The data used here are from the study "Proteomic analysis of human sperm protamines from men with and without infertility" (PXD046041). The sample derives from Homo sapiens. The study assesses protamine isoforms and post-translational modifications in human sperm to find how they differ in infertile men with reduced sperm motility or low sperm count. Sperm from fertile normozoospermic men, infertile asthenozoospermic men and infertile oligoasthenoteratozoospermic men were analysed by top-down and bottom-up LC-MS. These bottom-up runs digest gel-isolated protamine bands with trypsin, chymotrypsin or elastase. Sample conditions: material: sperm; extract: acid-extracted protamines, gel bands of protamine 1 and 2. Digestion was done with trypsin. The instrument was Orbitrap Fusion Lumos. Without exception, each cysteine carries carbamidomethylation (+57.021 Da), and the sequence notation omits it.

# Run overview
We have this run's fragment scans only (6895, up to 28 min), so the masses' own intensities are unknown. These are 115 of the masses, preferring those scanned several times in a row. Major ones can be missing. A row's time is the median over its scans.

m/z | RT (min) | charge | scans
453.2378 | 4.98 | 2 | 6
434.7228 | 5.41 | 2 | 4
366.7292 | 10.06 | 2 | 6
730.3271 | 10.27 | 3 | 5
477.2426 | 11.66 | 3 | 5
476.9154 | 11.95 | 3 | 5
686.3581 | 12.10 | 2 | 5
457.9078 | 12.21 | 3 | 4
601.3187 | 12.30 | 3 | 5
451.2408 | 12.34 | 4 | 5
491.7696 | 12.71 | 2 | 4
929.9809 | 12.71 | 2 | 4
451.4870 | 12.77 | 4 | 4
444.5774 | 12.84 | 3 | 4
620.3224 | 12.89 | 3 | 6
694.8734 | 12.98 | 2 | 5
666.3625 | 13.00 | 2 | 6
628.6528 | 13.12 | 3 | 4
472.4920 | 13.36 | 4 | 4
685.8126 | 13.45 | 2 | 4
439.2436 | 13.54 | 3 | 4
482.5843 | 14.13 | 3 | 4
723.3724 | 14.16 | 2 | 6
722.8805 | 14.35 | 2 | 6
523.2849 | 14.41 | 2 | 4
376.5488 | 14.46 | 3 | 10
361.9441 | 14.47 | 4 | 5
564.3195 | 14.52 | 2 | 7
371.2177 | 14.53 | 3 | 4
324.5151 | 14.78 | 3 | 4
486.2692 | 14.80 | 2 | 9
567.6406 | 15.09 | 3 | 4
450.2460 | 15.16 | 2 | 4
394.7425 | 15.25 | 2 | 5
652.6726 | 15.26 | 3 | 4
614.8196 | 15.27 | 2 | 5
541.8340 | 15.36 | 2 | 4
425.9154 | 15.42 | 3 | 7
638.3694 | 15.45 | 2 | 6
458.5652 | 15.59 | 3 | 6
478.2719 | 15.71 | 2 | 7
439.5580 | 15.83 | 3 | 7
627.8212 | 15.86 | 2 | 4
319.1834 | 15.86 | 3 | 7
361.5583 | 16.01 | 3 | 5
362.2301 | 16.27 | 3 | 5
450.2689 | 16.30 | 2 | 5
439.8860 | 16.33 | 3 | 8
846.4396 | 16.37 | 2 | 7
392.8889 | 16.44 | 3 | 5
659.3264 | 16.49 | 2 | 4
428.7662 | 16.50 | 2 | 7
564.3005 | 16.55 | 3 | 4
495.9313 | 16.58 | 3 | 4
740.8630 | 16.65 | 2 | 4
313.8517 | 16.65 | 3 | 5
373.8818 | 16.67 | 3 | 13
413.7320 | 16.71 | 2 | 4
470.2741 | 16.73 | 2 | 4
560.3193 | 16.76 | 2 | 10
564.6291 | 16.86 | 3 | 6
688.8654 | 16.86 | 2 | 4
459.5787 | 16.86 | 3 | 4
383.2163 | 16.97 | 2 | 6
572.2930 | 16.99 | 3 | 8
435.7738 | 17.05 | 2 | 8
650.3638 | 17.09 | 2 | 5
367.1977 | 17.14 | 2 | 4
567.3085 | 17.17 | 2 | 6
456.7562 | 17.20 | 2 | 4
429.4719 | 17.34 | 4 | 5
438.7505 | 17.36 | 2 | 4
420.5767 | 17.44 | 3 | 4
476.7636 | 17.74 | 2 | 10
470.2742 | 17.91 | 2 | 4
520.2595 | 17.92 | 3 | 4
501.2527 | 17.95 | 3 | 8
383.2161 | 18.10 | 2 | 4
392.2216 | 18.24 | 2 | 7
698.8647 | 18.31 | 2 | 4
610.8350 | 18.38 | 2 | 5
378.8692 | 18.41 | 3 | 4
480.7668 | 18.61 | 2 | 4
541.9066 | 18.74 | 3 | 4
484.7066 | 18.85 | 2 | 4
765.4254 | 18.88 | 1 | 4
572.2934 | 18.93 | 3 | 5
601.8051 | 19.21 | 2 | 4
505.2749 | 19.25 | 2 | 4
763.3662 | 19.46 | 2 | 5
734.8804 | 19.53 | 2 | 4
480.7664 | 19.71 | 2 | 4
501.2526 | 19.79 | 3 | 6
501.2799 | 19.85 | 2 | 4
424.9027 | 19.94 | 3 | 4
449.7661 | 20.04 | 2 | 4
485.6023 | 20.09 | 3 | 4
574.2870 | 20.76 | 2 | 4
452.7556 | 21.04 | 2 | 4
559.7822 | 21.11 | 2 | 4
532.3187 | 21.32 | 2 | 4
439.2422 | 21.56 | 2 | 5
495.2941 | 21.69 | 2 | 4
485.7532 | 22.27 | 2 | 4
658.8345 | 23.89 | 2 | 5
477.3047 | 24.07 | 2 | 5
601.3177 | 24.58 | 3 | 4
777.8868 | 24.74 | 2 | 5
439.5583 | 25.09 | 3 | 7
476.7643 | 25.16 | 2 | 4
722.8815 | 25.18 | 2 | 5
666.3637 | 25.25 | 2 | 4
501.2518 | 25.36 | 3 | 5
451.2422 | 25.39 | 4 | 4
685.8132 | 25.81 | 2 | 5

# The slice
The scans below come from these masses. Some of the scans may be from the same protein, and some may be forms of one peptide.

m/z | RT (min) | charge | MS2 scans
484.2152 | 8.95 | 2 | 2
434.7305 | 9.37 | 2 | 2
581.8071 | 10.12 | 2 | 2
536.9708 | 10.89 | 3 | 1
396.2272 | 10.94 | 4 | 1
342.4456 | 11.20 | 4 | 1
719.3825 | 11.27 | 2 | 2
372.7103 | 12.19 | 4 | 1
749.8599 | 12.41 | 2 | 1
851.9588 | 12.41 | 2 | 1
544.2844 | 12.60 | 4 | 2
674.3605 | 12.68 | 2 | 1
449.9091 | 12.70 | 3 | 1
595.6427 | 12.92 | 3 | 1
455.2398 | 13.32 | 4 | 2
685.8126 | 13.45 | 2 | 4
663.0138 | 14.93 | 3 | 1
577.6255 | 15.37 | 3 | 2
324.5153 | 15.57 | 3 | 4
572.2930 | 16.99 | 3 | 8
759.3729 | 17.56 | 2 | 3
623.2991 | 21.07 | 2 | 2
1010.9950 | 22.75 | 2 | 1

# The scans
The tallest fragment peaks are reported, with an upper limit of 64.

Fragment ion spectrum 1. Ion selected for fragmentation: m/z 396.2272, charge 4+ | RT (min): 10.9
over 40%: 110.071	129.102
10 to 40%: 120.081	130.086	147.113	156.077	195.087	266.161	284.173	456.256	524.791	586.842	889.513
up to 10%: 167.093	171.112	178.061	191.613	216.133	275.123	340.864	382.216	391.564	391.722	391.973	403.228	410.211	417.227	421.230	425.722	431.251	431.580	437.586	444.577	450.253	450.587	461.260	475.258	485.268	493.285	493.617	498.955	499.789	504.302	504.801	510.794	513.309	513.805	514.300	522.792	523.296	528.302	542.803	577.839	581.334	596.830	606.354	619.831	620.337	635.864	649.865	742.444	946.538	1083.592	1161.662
Fragment assignments: 147.113 is y1; 284.173 is y2; 421.230 is y3; 513.309 is y8^2; 586.842 is y9^2; 391.564 is y9^3; 456.256 is y11^3; 498.955 is y12^3; 216.133 is b2; 410.211 is b4; 425.722 is b7^2; 475.258 is b8^2; 524.791 is b9^2; 1161.662 is b10; 581.334 is b10^2; 649.865 is b11^2; 129.102 is y1-H2O; 130.086 is y1-NH3; 266.161 is y2-H2O; 504.801 is y8-NH3^2; 382.216 is a4; 391.722 is parent-H2O^4; 391.973 is parent-NH3^4; 167.093 is int(GH-CO); 195.087 is int(GH); 275.123 is int(HH); 110.071 is immonium H; 120.081 is immonium F
Suggested sequence: SKGHFHRVVIHHK
Match probability: 0.99

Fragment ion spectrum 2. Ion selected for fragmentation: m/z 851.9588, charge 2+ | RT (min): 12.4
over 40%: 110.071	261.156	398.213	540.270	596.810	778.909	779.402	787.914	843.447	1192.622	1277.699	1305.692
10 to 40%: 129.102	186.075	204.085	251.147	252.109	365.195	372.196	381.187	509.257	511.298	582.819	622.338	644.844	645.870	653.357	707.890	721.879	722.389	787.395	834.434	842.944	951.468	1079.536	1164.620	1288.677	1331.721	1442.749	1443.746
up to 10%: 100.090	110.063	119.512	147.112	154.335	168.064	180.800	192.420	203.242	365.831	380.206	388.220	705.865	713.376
Fragment assignments: 147.112 is y1; 261.156 is y2; 398.213 is y3; 511.298 is y4; 1331.721 is y12; 372.196 is b3; 509.257 is b4; 622.338 is b5; 951.468 is b9; 1079.536 is b10; 540.270 is b10^2; 1192.622 is b11; 596.810 is b11^2; 1305.692 is b12; 653.357 is b12^2; 1442.749 is b13; 721.879 is b13^2; 778.909 is b14^2; 129.102 is y1-H2O; 380.206 is y3-H2O; 381.187 is y3-NH3; 1288.677 is b12-NH3; 644.844 is b12-NH3^2; 713.376 is b13-NH3^2; 1164.620 is a11; 1277.699 is a12; 842.944 is parent-H2O^2; 843.447 is parent-NH3^2; 251.147 is int(HL); 252.109 is int(HN); 110.071 is immonium H; 1443.746 is b13 13C
Suggested sequence: SQRHLGGSQQLLHNK
Match probability: 0.99

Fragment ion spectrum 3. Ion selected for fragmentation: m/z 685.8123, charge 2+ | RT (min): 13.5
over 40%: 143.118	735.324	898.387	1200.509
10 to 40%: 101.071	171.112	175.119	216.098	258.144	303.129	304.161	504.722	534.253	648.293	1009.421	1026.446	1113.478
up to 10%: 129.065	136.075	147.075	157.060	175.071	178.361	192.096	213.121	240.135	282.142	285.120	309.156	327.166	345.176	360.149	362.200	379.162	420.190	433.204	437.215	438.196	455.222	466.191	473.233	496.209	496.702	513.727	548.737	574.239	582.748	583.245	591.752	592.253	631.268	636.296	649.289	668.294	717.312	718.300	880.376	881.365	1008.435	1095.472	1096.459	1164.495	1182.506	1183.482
Fragment assignments: 175.119 is y1; 304.161 is y2; 433.204 is y3; 534.253 is y4; 648.293 is y5; 735.324 is y6; 898.387 is y7; 1026.446 is y8; 513.727 is y8^2; 1113.478 is y9; 1200.509 is y10; 171.112 is b2; 258.144 is b3; 345.176 is b4; 473.233 is b5; 636.296 is b6; 631.268 is y5-NH3; 717.312 is y6-H2O; 718.300 is y6-NH3; 880.376 is y7-H2O; 881.365 is y7-NH3; 1008.435 is y8-H2O; 1009.421 is y8-NH3; 504.722 is y8-H2O^2; 1095.472 is y9-H2O; 1096.459 is y9-NH3; 1182.506 is y10-H2O; 1183.482 is y10-NH3; 591.752 is y10-H2O^2; 240.135 is b3-H2O; 327.166 is b4-H2O; 455.222 is b5-H2O; 143.118 is a2; 147.075 is int(SS-CO); 157.060 is int(SS-H2O); 175.071 is int(SS); 216.098 is int(SQ); 285.120 is int(SSQ-H2O); 303.129 is int(SSQ); 379.162 is int(SQY); 466.191 is int(SSQY); 101.071 is immonium Q; 136.075 is immonium Y
Suggested sequence: GISSQYSNTEER
Match probability: 0.99

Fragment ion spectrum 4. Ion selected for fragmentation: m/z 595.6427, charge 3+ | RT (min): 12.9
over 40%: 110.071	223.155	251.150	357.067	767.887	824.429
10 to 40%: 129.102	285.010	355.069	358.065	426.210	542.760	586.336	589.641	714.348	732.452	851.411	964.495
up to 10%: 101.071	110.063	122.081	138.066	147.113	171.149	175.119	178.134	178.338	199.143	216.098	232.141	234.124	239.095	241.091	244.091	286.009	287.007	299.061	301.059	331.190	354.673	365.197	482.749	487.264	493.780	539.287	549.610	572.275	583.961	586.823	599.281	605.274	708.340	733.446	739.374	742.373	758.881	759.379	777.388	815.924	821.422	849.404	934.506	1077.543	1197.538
Fragment assignments: 175.119 is y1; 232.141 is y2; 714.348 is y6; 851.411 is y7; 426.210 is y7^2; 964.495 is y8; 482.749 is y8^2; 539.287 is y9^2; 739.374 is y13^2; 767.887 is y14^2; 824.429 is y15^2; 251.150 is b2; 365.197 is b4; 708.340 is b7; 354.673 is b7^2; 821.422 is b8; 934.506 is b9; 777.388 is b14^2; 758.881 is y14-H2O^2; 759.379 is y14-NH3^2; 815.924 is y15-NH3^2; 223.155 is a2; 589.641 is parent-H2O^3; 216.098 is int(SQ); 101.071 is immonium Q; 110.071 is immonium H
Suggested sequence: HLGGSQQLLHN(-nh3)KQEGR
Match probability: 0.55
Next best: HLGGSQQLLHNKQ(-nh3)EGR (confidence 0.20); something unlisted (confidence 0.25)
Positional isomers that this scan does not fully resolve.

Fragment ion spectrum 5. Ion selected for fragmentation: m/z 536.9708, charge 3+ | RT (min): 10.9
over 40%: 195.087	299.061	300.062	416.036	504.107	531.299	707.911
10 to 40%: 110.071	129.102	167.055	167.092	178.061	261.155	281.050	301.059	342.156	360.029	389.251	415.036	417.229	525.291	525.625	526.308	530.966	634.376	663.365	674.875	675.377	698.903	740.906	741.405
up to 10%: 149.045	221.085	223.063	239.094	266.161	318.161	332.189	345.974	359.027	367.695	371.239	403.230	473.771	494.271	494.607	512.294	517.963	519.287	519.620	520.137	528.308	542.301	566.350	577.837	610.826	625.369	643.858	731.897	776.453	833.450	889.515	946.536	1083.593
Fragment assignments: 261.155 is y3; 389.251 is y4; 526.308 is y5; 663.365 is y6; 332.189 is y6^2; 776.453 is y7; 634.376 is y11^2; 707.911 is y12^2; 517.963 is y13^3; 195.087 is b2; 342.156 is b3; 318.161 is b5^2; 367.695 is b6^2; 833.450 is b7; 417.229 is b7^2; 946.536 is b8; 473.771 is b8^2; 1083.593 is b9; 542.301 is b9^2; 610.826 is b10^2; 674.875 is b11^2; 731.897 is b13^2; 129.102 is y1-H2O; 371.239 is y4-H2O; 167.092 is a2; 530.966 is parent-H2O^3; 531.299 is parent-NH3^3; 266.161 is int(HK); 110.071 is immonium H; 675.377 is b11^2 13C
Suggested sequence: GHFHRVVIHHKGGK
Match probability: 0.99

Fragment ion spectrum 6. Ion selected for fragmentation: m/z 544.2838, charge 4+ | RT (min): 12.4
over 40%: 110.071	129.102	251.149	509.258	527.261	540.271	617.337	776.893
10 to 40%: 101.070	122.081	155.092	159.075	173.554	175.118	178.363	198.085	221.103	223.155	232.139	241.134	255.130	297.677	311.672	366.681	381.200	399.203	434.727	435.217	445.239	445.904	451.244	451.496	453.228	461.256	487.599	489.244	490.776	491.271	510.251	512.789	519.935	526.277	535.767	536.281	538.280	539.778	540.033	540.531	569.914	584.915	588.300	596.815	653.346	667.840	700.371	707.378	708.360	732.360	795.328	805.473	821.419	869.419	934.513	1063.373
Against scan 2, the neutral mass is about 471.20 Da heavier. Shared peaks include that scan's b4, b10^2, b11^2 and b12^2. Moved by the same mass: that scan's y2 to 732.360 (y6 here), y3 to 869.419 (y7 here).
Fragment assignments: 175.118 is y1; 232.139 is y2; 489.244 is y4; 617.337 is y5; 732.360 is y6; 366.681 is y6^2; 869.419 is y7; 435.217 is y7^2; 451.244 is y11^3; 776.893 is y14^2; 509.258 is b4; 255.130 is b4^2; 311.672 is b5^2; 540.271 is b10^2; 596.815 is b11^2; 653.346 is b12^2; 519.935 is b14^3; 667.840 is y11-NH3^2; 198.085 is b2-H2O; 588.300 is b11-NH3^2; 539.778 is parent-H2O^4; 540.033 is parent-NH3^4; 223.155 is int(HL-CO); 251.149 is int(HL); 101.070 is immonium Q; 110.071 is immonium H
Suggested sequence: SQRHLGGSQQLLHN(deam)KQEGR
Match probability: 0.98

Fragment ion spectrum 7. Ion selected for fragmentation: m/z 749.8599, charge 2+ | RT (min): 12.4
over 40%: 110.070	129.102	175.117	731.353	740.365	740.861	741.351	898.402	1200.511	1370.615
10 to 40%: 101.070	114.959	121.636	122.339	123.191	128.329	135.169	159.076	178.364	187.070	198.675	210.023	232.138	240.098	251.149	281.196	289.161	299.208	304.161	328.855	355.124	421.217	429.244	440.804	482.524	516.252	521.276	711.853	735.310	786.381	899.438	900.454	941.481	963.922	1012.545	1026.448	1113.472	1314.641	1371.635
Relative to scan 3, the neutral mass is about 128.10 Da heavier. Shared peaks include scan 3's y1, y2, y8, y9 and y10. Moved by the same mass: that scan's b2 to 299.208 (b3 here).
Fragment assignments: 175.117 is y1; 304.161 is y2; 1026.448 is y8; 1113.472 is y9; 1200.511 is y10; 1370.615 is y12; 299.208 is b3; 281.196 is b3-H2O; 740.861 is parent-H2O^2; 741.351 is parent-NH3^2; 101.070 is immonium Q
Suggested sequence: KGISSQYSNTEER
Match probability: 0.99

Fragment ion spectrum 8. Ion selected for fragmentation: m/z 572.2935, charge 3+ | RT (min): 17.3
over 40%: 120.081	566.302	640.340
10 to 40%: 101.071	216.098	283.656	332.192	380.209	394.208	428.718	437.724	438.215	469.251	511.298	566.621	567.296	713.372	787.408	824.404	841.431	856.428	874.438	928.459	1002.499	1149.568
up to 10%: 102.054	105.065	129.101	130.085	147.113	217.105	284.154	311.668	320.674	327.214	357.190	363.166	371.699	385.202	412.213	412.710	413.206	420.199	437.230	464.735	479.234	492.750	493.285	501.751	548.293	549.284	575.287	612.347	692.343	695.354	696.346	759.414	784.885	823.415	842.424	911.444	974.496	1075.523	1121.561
Fragment assignments: 147.113 is y1; 332.192 is y3; 469.251 is y4; 566.302 is y5; 283.656 is y5^2; 713.372 is y6; 357.190 is y6^2; 841.431 is y7; 928.459 is y8; 464.735 is y8^2; 1075.523 is y9; 327.214 is b3; 511.298 is b5; 640.340 is b6; 320.674 is b6^2; 787.408 is b7; 394.208 is b7^2; 874.438 is b8; 437.724 is b8^2; 1002.499 is b9; 501.751 is b9^2; 1149.568 is b10; 575.287 is b10^2; 692.343 is b12^2; 784.885 is b14^2; 129.101 is y1-H2O; 130.085 is y1-NH3; 696.346 is y6-NH3; 824.404 is y7-NH3; 412.710 is y7-NH3^2; 911.444 is y8-NH3; 493.285 is b5-H2O; 311.668 is b6-H2O^2; 385.202 is b7-H2O^2; 856.428 is b8-H2O; 428.718 is b8-H2O^2; 492.750 is b9-H2O^2; 612.347 is a6; 759.414 is a7; 566.621 is parent-NH3^3; 216.098 is int(SQ); 363.166 is int(FSQ); 420.199 is int(PHGQ); 101.071 is immonium Q; 102.054 is immonium E; 120.081 is immonium F
Suggested sequence: GRLPSEFSQFPHGQK
Match probability: 0.99

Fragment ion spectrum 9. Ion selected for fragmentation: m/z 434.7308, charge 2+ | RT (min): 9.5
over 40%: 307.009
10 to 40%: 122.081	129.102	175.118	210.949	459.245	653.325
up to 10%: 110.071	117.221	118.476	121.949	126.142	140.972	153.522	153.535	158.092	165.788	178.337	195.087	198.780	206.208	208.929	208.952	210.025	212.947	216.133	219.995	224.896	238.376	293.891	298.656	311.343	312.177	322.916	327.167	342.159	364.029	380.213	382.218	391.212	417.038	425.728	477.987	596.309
Fragment assignments: 175.118 is y1; 312.177 is y2; 459.245 is y3; 596.309 is y4; 298.656 is y4^2; 653.325 is y5; 327.167 is y5^2; 391.212 is y6^2; 216.133 is b2; 158.092 is y1-NH3; 425.728 is parent-H2O^2; 110.071 is immonium H
Suggested sequence: SKGHFHR
Match probability: 0.99

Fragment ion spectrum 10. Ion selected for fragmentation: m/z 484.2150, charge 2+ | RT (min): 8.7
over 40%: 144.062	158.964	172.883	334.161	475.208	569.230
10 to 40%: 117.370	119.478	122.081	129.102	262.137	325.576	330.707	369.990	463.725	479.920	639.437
Fragment assignments: 262.137 is y2; 569.230 is b5; 129.102 is y1-H2O; 475.208 is parent-H2O^2
Suggested sequence: (pyro)-QEGRDHDK
Match probability: 0.90

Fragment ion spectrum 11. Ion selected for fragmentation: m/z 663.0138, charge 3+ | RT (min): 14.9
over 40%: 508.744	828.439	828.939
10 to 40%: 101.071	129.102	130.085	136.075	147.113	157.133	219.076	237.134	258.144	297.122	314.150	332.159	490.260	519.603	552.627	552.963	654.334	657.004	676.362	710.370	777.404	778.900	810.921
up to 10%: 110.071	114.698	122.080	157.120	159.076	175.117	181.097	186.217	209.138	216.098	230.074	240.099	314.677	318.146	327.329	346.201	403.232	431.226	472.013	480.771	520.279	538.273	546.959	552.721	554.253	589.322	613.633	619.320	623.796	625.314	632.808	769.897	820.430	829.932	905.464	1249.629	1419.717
Fragment assignments: 147.113 is y1; 403.232 is y4; 490.260 is y5; 589.322 is y6; 676.362 is y7; 777.404 is y8; 905.464 is y9; 1249.629 is y12; 1419.717 is y14; 710.370 is y14^2; 778.900 is y15^2; 519.603 is y15^3; 828.439 is y16^2; 552.627 is y16^3; 332.159 is b2; 431.226 is b3; 625.314 is b5; 129.102 is y1-H2O; 130.085 is y1-NH3; 258.144 is y2-NH3; 508.744 is y10-H2O^2; 769.897 is y15-H2O^2; 314.150 is b2-H2O; 657.004 is parent-H2O^3; 209.138 is int(VH-CO); 216.098 is int(SGA); 237.134 is int(VH); 318.146 is int(W(diox)V); 101.071 is immonium Q; 110.071 is immonium H; 552.963 is y16^3 13C; 828.939 is y16^2 13C
Suggested sequence: LW(diox)VHGLSKEQTSVSGAQK
Match probability: 0.90

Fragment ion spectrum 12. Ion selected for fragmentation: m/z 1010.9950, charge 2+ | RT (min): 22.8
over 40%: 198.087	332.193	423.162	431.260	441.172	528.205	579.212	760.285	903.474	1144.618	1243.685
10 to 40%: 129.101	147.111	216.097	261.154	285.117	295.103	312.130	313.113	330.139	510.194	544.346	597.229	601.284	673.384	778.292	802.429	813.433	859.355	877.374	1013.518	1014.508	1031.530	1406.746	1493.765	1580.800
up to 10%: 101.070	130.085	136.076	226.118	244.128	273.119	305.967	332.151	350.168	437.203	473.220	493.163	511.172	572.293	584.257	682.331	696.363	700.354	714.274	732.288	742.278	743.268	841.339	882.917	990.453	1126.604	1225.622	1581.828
Fragment assignments: 147.111 is y1; 261.154 is y2; 332.193 is y3; 431.260 is y4; 544.346 is y5; 673.384 is y6; 802.429 is y7; 903.474 is y8; 1031.530 is y9; 1144.618 is y10; 1243.685 is y11; 1406.746 is y12; 1493.765 is y13; 1580.800 is y14; 313.113 is b4; 441.172 is b5; 528.205 is b6; 778.292 is b8; 877.374 is b9; 990.453 is b10; 129.101 is y1-H2O; 130.085 is y1-NH3; 244.128 is y2-NH3; 1013.518 is y9-H2O; 1014.508 is y9-NH3; 1126.604 is y10-H2O; 295.103 is b4-H2O; 423.162 is b5-H2O; 510.194 is b6-H2O; 511.172 is b6-NH3; 597.229 is b7-H2O; 760.285 is b8-H2O; 859.355 is b9-H2O; 198.087 is a3; 285.117 is a4; 216.097 is int(SQ); 273.119 is int(GSQ); 330.139 is int(GGSQ); 350.168 is int(SYV); 437.203 is int(SSYV); 473.220 is int(TEEL); 101.070 is immonium Q; 136.076 is immonium Y
Suggested sequence: (pyro)-QGGSQSSYVLQTEELVANK
Match probability: 0.99

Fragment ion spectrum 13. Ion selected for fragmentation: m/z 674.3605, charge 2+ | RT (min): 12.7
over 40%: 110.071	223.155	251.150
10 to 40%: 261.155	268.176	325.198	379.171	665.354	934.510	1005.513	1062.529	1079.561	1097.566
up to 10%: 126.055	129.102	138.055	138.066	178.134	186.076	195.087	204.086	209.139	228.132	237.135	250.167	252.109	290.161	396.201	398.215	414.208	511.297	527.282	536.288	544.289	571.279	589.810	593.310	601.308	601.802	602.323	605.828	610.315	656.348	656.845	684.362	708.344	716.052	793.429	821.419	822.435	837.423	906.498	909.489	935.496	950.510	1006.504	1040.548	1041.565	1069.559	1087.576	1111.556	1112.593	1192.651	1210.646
Compared with scan 2, this peptide measures about 355.20 Da lighter. Shared peaks include scan 2's y2. Shifted by that mass, divided by the ion's charge: scan 2's b13 to 1087.576 (b10 here), b13^2 to 544.289 (b10^2 here), b14^2 to 601.308 (b11^2 here).
Fragment assignments: 261.155 is y2; 414.208 is y3; 1040.548 is y9; 1097.566 is y10; 1210.646 is y11; 605.828 is y11^2; 251.150 is b2; 708.344 is b7; 821.419 is b8; 934.510 is b9; 1087.576 is b10; 544.289 is b10^2; 601.308 is b11^2; 129.102 is y1-H2O; 396.201 is y3-H2O; 1079.561 is y10-H2O; 1192.651 is y11-H2O; 290.161 is b3-H2O; 1069.559 is b10-H2O; 223.155 is a2; 793.429 is a8; 665.354 is parent-H2O^2; 228.132 is int(LGG); 110.071 is immonium H
Suggested sequence: HLGGSQQLLH(ox)NK
Match probability: 0.70
Next best: something unlisted (confidence 0.30)

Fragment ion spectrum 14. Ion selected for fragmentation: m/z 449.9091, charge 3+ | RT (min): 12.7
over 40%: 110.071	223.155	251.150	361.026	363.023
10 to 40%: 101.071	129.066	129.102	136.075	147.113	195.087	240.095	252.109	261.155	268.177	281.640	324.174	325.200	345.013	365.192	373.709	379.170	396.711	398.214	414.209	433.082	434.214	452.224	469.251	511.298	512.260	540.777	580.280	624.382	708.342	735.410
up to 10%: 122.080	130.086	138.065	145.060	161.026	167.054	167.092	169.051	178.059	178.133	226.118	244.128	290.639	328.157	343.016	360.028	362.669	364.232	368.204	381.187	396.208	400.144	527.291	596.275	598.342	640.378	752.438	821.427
Fragment assignments: no ion series assigned
Suggested sequence: no confident match

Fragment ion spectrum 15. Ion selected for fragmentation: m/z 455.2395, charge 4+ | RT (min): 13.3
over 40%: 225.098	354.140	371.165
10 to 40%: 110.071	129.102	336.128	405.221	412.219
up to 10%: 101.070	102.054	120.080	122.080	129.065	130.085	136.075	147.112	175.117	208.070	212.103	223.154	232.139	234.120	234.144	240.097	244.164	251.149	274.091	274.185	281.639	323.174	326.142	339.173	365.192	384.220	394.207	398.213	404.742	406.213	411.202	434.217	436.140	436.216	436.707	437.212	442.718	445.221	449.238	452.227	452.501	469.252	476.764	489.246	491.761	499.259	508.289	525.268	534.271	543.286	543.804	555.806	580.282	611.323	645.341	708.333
Against scan 6, the neutral mass is about 356.18 Da lighter. Shared peaks include that scan's y1, y2 and y4.
Fragment assignments: 175.117 is y1; 232.139 is y2; 489.246 is y4; 442.718 is y7^2; 499.259 is y8^2; 555.806 is y9^2; 251.149 is b2; 365.192 is b4; 452.227 is b5; 580.282 is b6; 708.333 is b7; 611.323 is y10-NH3^2; 434.217 is b5-H2O; 281.639 is b6-H2O^2; 223.154 is a2; 101.070 is immonium Q; 102.054 is immonium E; 110.071 is immonium H
Suggested sequence: HLGGSQQLLH(ox)NKQEGR
Match probability: 0.70
Next best: something unlisted (confidence 0.30)

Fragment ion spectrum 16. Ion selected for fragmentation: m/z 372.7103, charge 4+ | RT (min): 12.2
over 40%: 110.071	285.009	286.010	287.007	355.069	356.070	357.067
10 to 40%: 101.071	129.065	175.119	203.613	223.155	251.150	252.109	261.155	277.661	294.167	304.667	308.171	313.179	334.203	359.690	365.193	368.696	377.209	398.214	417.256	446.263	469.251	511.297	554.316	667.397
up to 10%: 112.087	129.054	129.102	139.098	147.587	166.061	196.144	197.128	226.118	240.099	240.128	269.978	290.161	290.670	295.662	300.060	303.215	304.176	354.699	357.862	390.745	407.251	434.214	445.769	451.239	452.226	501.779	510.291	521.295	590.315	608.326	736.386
Fragment assignments: no ion series assigned
Suggested sequence: unassigned

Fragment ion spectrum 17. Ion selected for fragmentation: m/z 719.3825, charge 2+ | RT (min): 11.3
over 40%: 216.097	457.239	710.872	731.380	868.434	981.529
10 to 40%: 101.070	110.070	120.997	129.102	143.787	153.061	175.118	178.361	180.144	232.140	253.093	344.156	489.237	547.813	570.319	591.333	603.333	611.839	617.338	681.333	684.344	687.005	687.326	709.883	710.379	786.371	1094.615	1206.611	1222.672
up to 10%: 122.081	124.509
Relative to scan 6, this peptide measures about 736.36 Da lighter. Recurring here: that scan's y1, y2, y4 and y5.
Fragment assignments: 175.118 is y1; 232.140 is y2; 489.237 is y4; 617.338 is y5; 731.380 is y6; 868.434 is y7; 981.529 is y8; 1094.615 is y9; 547.813 is y9^2; 1222.672 is y10; 611.839 is y10^2; 216.097 is b2; 344.156 is b3; 457.239 is b4; 570.319 is b5; 1206.611 is b10; 603.333 is y10-NH3^2; 710.379 is parent-H2O^2; 710.872 is parent-NH3^2; 101.070 is immonium Q; 110.070 is immonium H
Suggested sequence: SQQLLHNKQEGR
Match probability: 0.99

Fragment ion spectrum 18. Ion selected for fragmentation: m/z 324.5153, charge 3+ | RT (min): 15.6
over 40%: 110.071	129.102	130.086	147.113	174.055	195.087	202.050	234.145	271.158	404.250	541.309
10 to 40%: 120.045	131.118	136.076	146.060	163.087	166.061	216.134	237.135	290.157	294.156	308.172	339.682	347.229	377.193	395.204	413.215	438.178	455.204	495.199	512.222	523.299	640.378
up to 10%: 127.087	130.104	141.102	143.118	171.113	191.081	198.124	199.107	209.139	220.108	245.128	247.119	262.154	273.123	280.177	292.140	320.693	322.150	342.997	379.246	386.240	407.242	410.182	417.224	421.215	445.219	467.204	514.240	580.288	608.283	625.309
Relative to scan 11, this peptide measures about 1015.50 Da lighter. The peaks in common include scan 11's b5 and y1. Shifted by that mass, divided by the ion's charge: that scan's y15^2 to 271.158 (y5^2 here), y16^2 to 320.693 (y6^2 here).
Fragment assignments: 147.113 is y1; 234.145 is y2; 347.229 is y3; 404.250 is y4; 541.309 is y5; 271.158 is y5^2; 640.378 is y6; 320.693 is y6^2; 625.309 is b5; 413.215 is b7^2; 129.102 is y1-H2O; 130.086 is y1-NH3; 216.134 is y2-H2O; 386.240 is y4-H2O; 523.299 is y5-H2O; 262.154 is y5-H2O^2; 421.215 is y7-NH3^2; 143.118 is int(GL-CO); 171.113 is int(GL); 195.087 is int(HG); 209.139 is int(VH-CO); 237.135 is int(VH); 294.156 is int(VHG); 308.172 is int(HGL); 395.204 is int(HGLS); 407.242 is int(VHGL); 455.204 is int(W(diox)VH); 512.222 is int(W(diox)VHG); 110.071 is immonium H
Suggested sequence: LW(diox)VHGLSK
Match probability: 0.90

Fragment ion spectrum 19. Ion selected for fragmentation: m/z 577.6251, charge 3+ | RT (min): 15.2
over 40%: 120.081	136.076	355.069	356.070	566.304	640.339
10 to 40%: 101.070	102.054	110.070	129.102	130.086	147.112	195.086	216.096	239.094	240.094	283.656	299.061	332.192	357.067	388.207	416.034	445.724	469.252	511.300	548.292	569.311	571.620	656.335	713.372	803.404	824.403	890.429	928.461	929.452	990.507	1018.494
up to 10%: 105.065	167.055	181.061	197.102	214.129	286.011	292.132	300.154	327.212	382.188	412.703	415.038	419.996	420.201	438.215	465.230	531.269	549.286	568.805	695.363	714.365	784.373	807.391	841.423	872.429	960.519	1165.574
Compared with scan 8, this peptide measures about 15.99 Da heavier. Recurring here: that scan's y1, y3, y4, y5, y5^2, y6, y7 and y8. Shifted by that mass, divided by the ion's charge: scan 8's b6 to 656.335, b7 to 803.404, b8 to 890.429, b8^2 to 445.724, b9 to 1018.494.
Fragment assignments: 147.112 is y1; 332.192 is y3; 469.252 is y4; 566.304 is y5; 283.656 is y5^2; 713.372 is y6; 841.423 is y7; 928.461 is y8; 214.129 is b2; 327.212 is b3; 656.335 is b6; 803.404 is b7; 890.429 is b8; 445.724 is b8^2; 1018.494 is b9; 1165.574 is b10; 129.102 is y1-H2O; 130.086 is y1-NH3; 824.403 is y7-NH3; 412.703 is y7-NH3^2; 197.102 is b2-NH3; 872.429 is b8-H2O; 784.373 is b14-NH3^2; 571.620 is parent-H2O^3; 195.086 is int(HG); 216.096 is int(SQ); 382.188 is int(FPH); 420.201 is int(PHGQ); 101.070 is immonium Q; 102.054 is immonium E; 110.070 is immonium H; 120.081 is immonium F
Suggested sequence: GRLP(ox)SEFSQFPHGQK
Match probability: 0.55
Next best: something unlisted (confidence 0.45)

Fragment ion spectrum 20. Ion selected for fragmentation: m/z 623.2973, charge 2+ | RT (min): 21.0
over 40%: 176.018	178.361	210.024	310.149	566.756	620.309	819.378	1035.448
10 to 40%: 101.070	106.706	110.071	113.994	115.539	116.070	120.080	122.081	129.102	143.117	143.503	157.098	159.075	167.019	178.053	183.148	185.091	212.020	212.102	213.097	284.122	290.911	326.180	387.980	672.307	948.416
Fragment assignments: 213.097 is y2; 310.149 is y3; 672.307 is y6; 819.378 is y7; 948.416 is y8; 1035.448 is y9; 566.756 is y10^2; 183.148 is a2; 157.098 is int(PS-CO); 185.091 is int(PS); 101.070 is immonium Q; 110.071 is immonium H; 120.080 is immonium F
Suggested sequence: LPSEFSQFPHG
Match probability: 0.99

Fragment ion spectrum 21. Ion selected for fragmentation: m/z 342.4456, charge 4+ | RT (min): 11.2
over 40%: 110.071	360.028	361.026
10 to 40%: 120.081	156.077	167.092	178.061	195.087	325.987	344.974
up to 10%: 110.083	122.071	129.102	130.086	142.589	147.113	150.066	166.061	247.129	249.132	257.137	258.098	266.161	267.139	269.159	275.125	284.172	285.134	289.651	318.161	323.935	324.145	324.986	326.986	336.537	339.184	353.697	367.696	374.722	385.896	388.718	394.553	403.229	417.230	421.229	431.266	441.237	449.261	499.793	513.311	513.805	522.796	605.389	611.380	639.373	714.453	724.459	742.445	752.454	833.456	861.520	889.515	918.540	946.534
Relative to scan 1, this peptide measures about 215.13 Da lighter. Recurring here: scan 1's y1, y2, y3 and y8^2. Shifted by that mass, divided by the ion's charge: scan 1's b4 to 195.087 (b2 here), b7^2 to 318.161 (b5^2 here), b8^2 to 367.696 (b6^2 here), b9^2 to 417.230 (b7^2 here), b10 to 946.534 (b8 here).
Fragment assignments: 147.113 is y1; 284.172 is y2; 142.589 is y2^2; 421.229 is y3; 513.311 is y8^2; 195.087 is b2; 318.161 is b5^2; 367.696 is b6^2; 833.456 is b7; 417.230 is b7^2; 946.534 is b8; 129.102 is y1-H2O; 130.086 is y1-NH3; 266.161 is y2-H2O; 324.145 is b3-H2O; 167.092 is a2; 918.540 is a8; 441.237 is int(FHR); 110.071 is immonium H; 120.081 is immonium F
Suggested sequence: GHFHRVVIHHK
Match probability: 0.99

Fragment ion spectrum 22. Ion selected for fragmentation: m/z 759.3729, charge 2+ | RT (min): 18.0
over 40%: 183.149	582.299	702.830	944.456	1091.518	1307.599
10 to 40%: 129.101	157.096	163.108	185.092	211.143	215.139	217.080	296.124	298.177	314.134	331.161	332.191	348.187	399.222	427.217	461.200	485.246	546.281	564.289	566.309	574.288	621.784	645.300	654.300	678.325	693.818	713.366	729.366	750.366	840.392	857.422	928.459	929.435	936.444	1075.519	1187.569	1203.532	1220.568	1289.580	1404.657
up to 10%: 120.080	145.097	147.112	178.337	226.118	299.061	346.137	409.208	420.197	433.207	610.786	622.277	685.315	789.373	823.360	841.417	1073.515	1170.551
Fragment assignments: no ion series assigned
Suggested sequence: unidentified

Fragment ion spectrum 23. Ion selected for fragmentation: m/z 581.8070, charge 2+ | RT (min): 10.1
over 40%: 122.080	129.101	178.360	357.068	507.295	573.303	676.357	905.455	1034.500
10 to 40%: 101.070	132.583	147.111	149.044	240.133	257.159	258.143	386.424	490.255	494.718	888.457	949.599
Relative to scan 11, the neutral mass is about 824.42 Da lighter. Shared peaks include scan 11's y1, y5, y7 and y9.
Fragment assignments: 147.111 is y1; 490.255 is y5; 676.357 is y7; 905.455 is y9; 1034.500 is y10; 258.143 is b2; 129.101 is y1-H2O; 257.159 is y2-H2O; 240.133 is b2-H2O; 101.070 is immonium Q
Suggested sequence: KEQTSVSGAQK
Match probability: 0.99

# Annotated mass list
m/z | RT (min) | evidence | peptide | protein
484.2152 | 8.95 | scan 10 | (pyro)-QEGRDHDK | SEMG1 (or a close relative)
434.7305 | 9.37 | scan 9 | SKGHFHR | SEMG1
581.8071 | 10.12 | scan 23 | KEQTSVSGAQK | SEMG1
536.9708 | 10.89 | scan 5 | GHFHRVVIHHKGGK | SEMG1
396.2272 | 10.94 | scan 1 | SKGHFHRVVIHHK | SEMG1
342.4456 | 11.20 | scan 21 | GHFHRVVIHHK | SEMG1
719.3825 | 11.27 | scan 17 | SQQLLHNKQEGR | SEMG1
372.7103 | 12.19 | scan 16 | unassigned | -
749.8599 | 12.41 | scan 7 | KGISSQYSNTEER | SEMG1
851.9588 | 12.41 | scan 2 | SQRHLGGSQQLLHNK | SEMG1
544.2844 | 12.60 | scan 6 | SQRHLGGSQQLLHN(deam)KQEGR | SEMG1
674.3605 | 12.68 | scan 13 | HLGGSQQLLH(ox)NK (uncertain) | SEMG1, if the peptide is right
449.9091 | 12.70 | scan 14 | unassigned | -
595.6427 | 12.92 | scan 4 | HLGGSQQLLHN(-nh3)KQEGR (uncertain) | SEMG1, if the peptide is right
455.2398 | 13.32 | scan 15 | HLGGSQQLLH(ox)NKQEGR (uncertain) | SEMG1, if the peptide is right
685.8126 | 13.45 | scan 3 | GISSQYSNTEER | SEMG1
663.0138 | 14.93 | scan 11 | LW(diox)VHGLSKEQTSVSGAQK | SEMG1
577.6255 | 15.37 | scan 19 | GRLP(ox)SEFSQFPHGQK (uncertain) | SEMG1, if the peptide is right
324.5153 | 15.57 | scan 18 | LW(diox)VHGLSK | SEMG1 (or a close relative)
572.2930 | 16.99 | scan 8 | GRLPSEFSQFPHGQK | SEMG1
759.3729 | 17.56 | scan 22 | unassigned | -
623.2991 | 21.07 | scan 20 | LPSEFSQFPHG | SEMG1
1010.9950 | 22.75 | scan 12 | (pyro)-QGGSQSSYVLQTEELVANK | SEMG1

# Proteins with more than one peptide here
- Scans 1, 2, 3, 5, 6, 7, 8, 9, 10, 11, 12, 17, 18, 20, 21 and 23: 16 peptides of Semenogelin-1 (SEMG1, P04279). These scans cover residues 30-44, 96-134, 153-183 and 187-205 of its 462 residues. 2 of the peptides could also come from a close relative. Scans 4, 13, 15 and 19 may belong here too.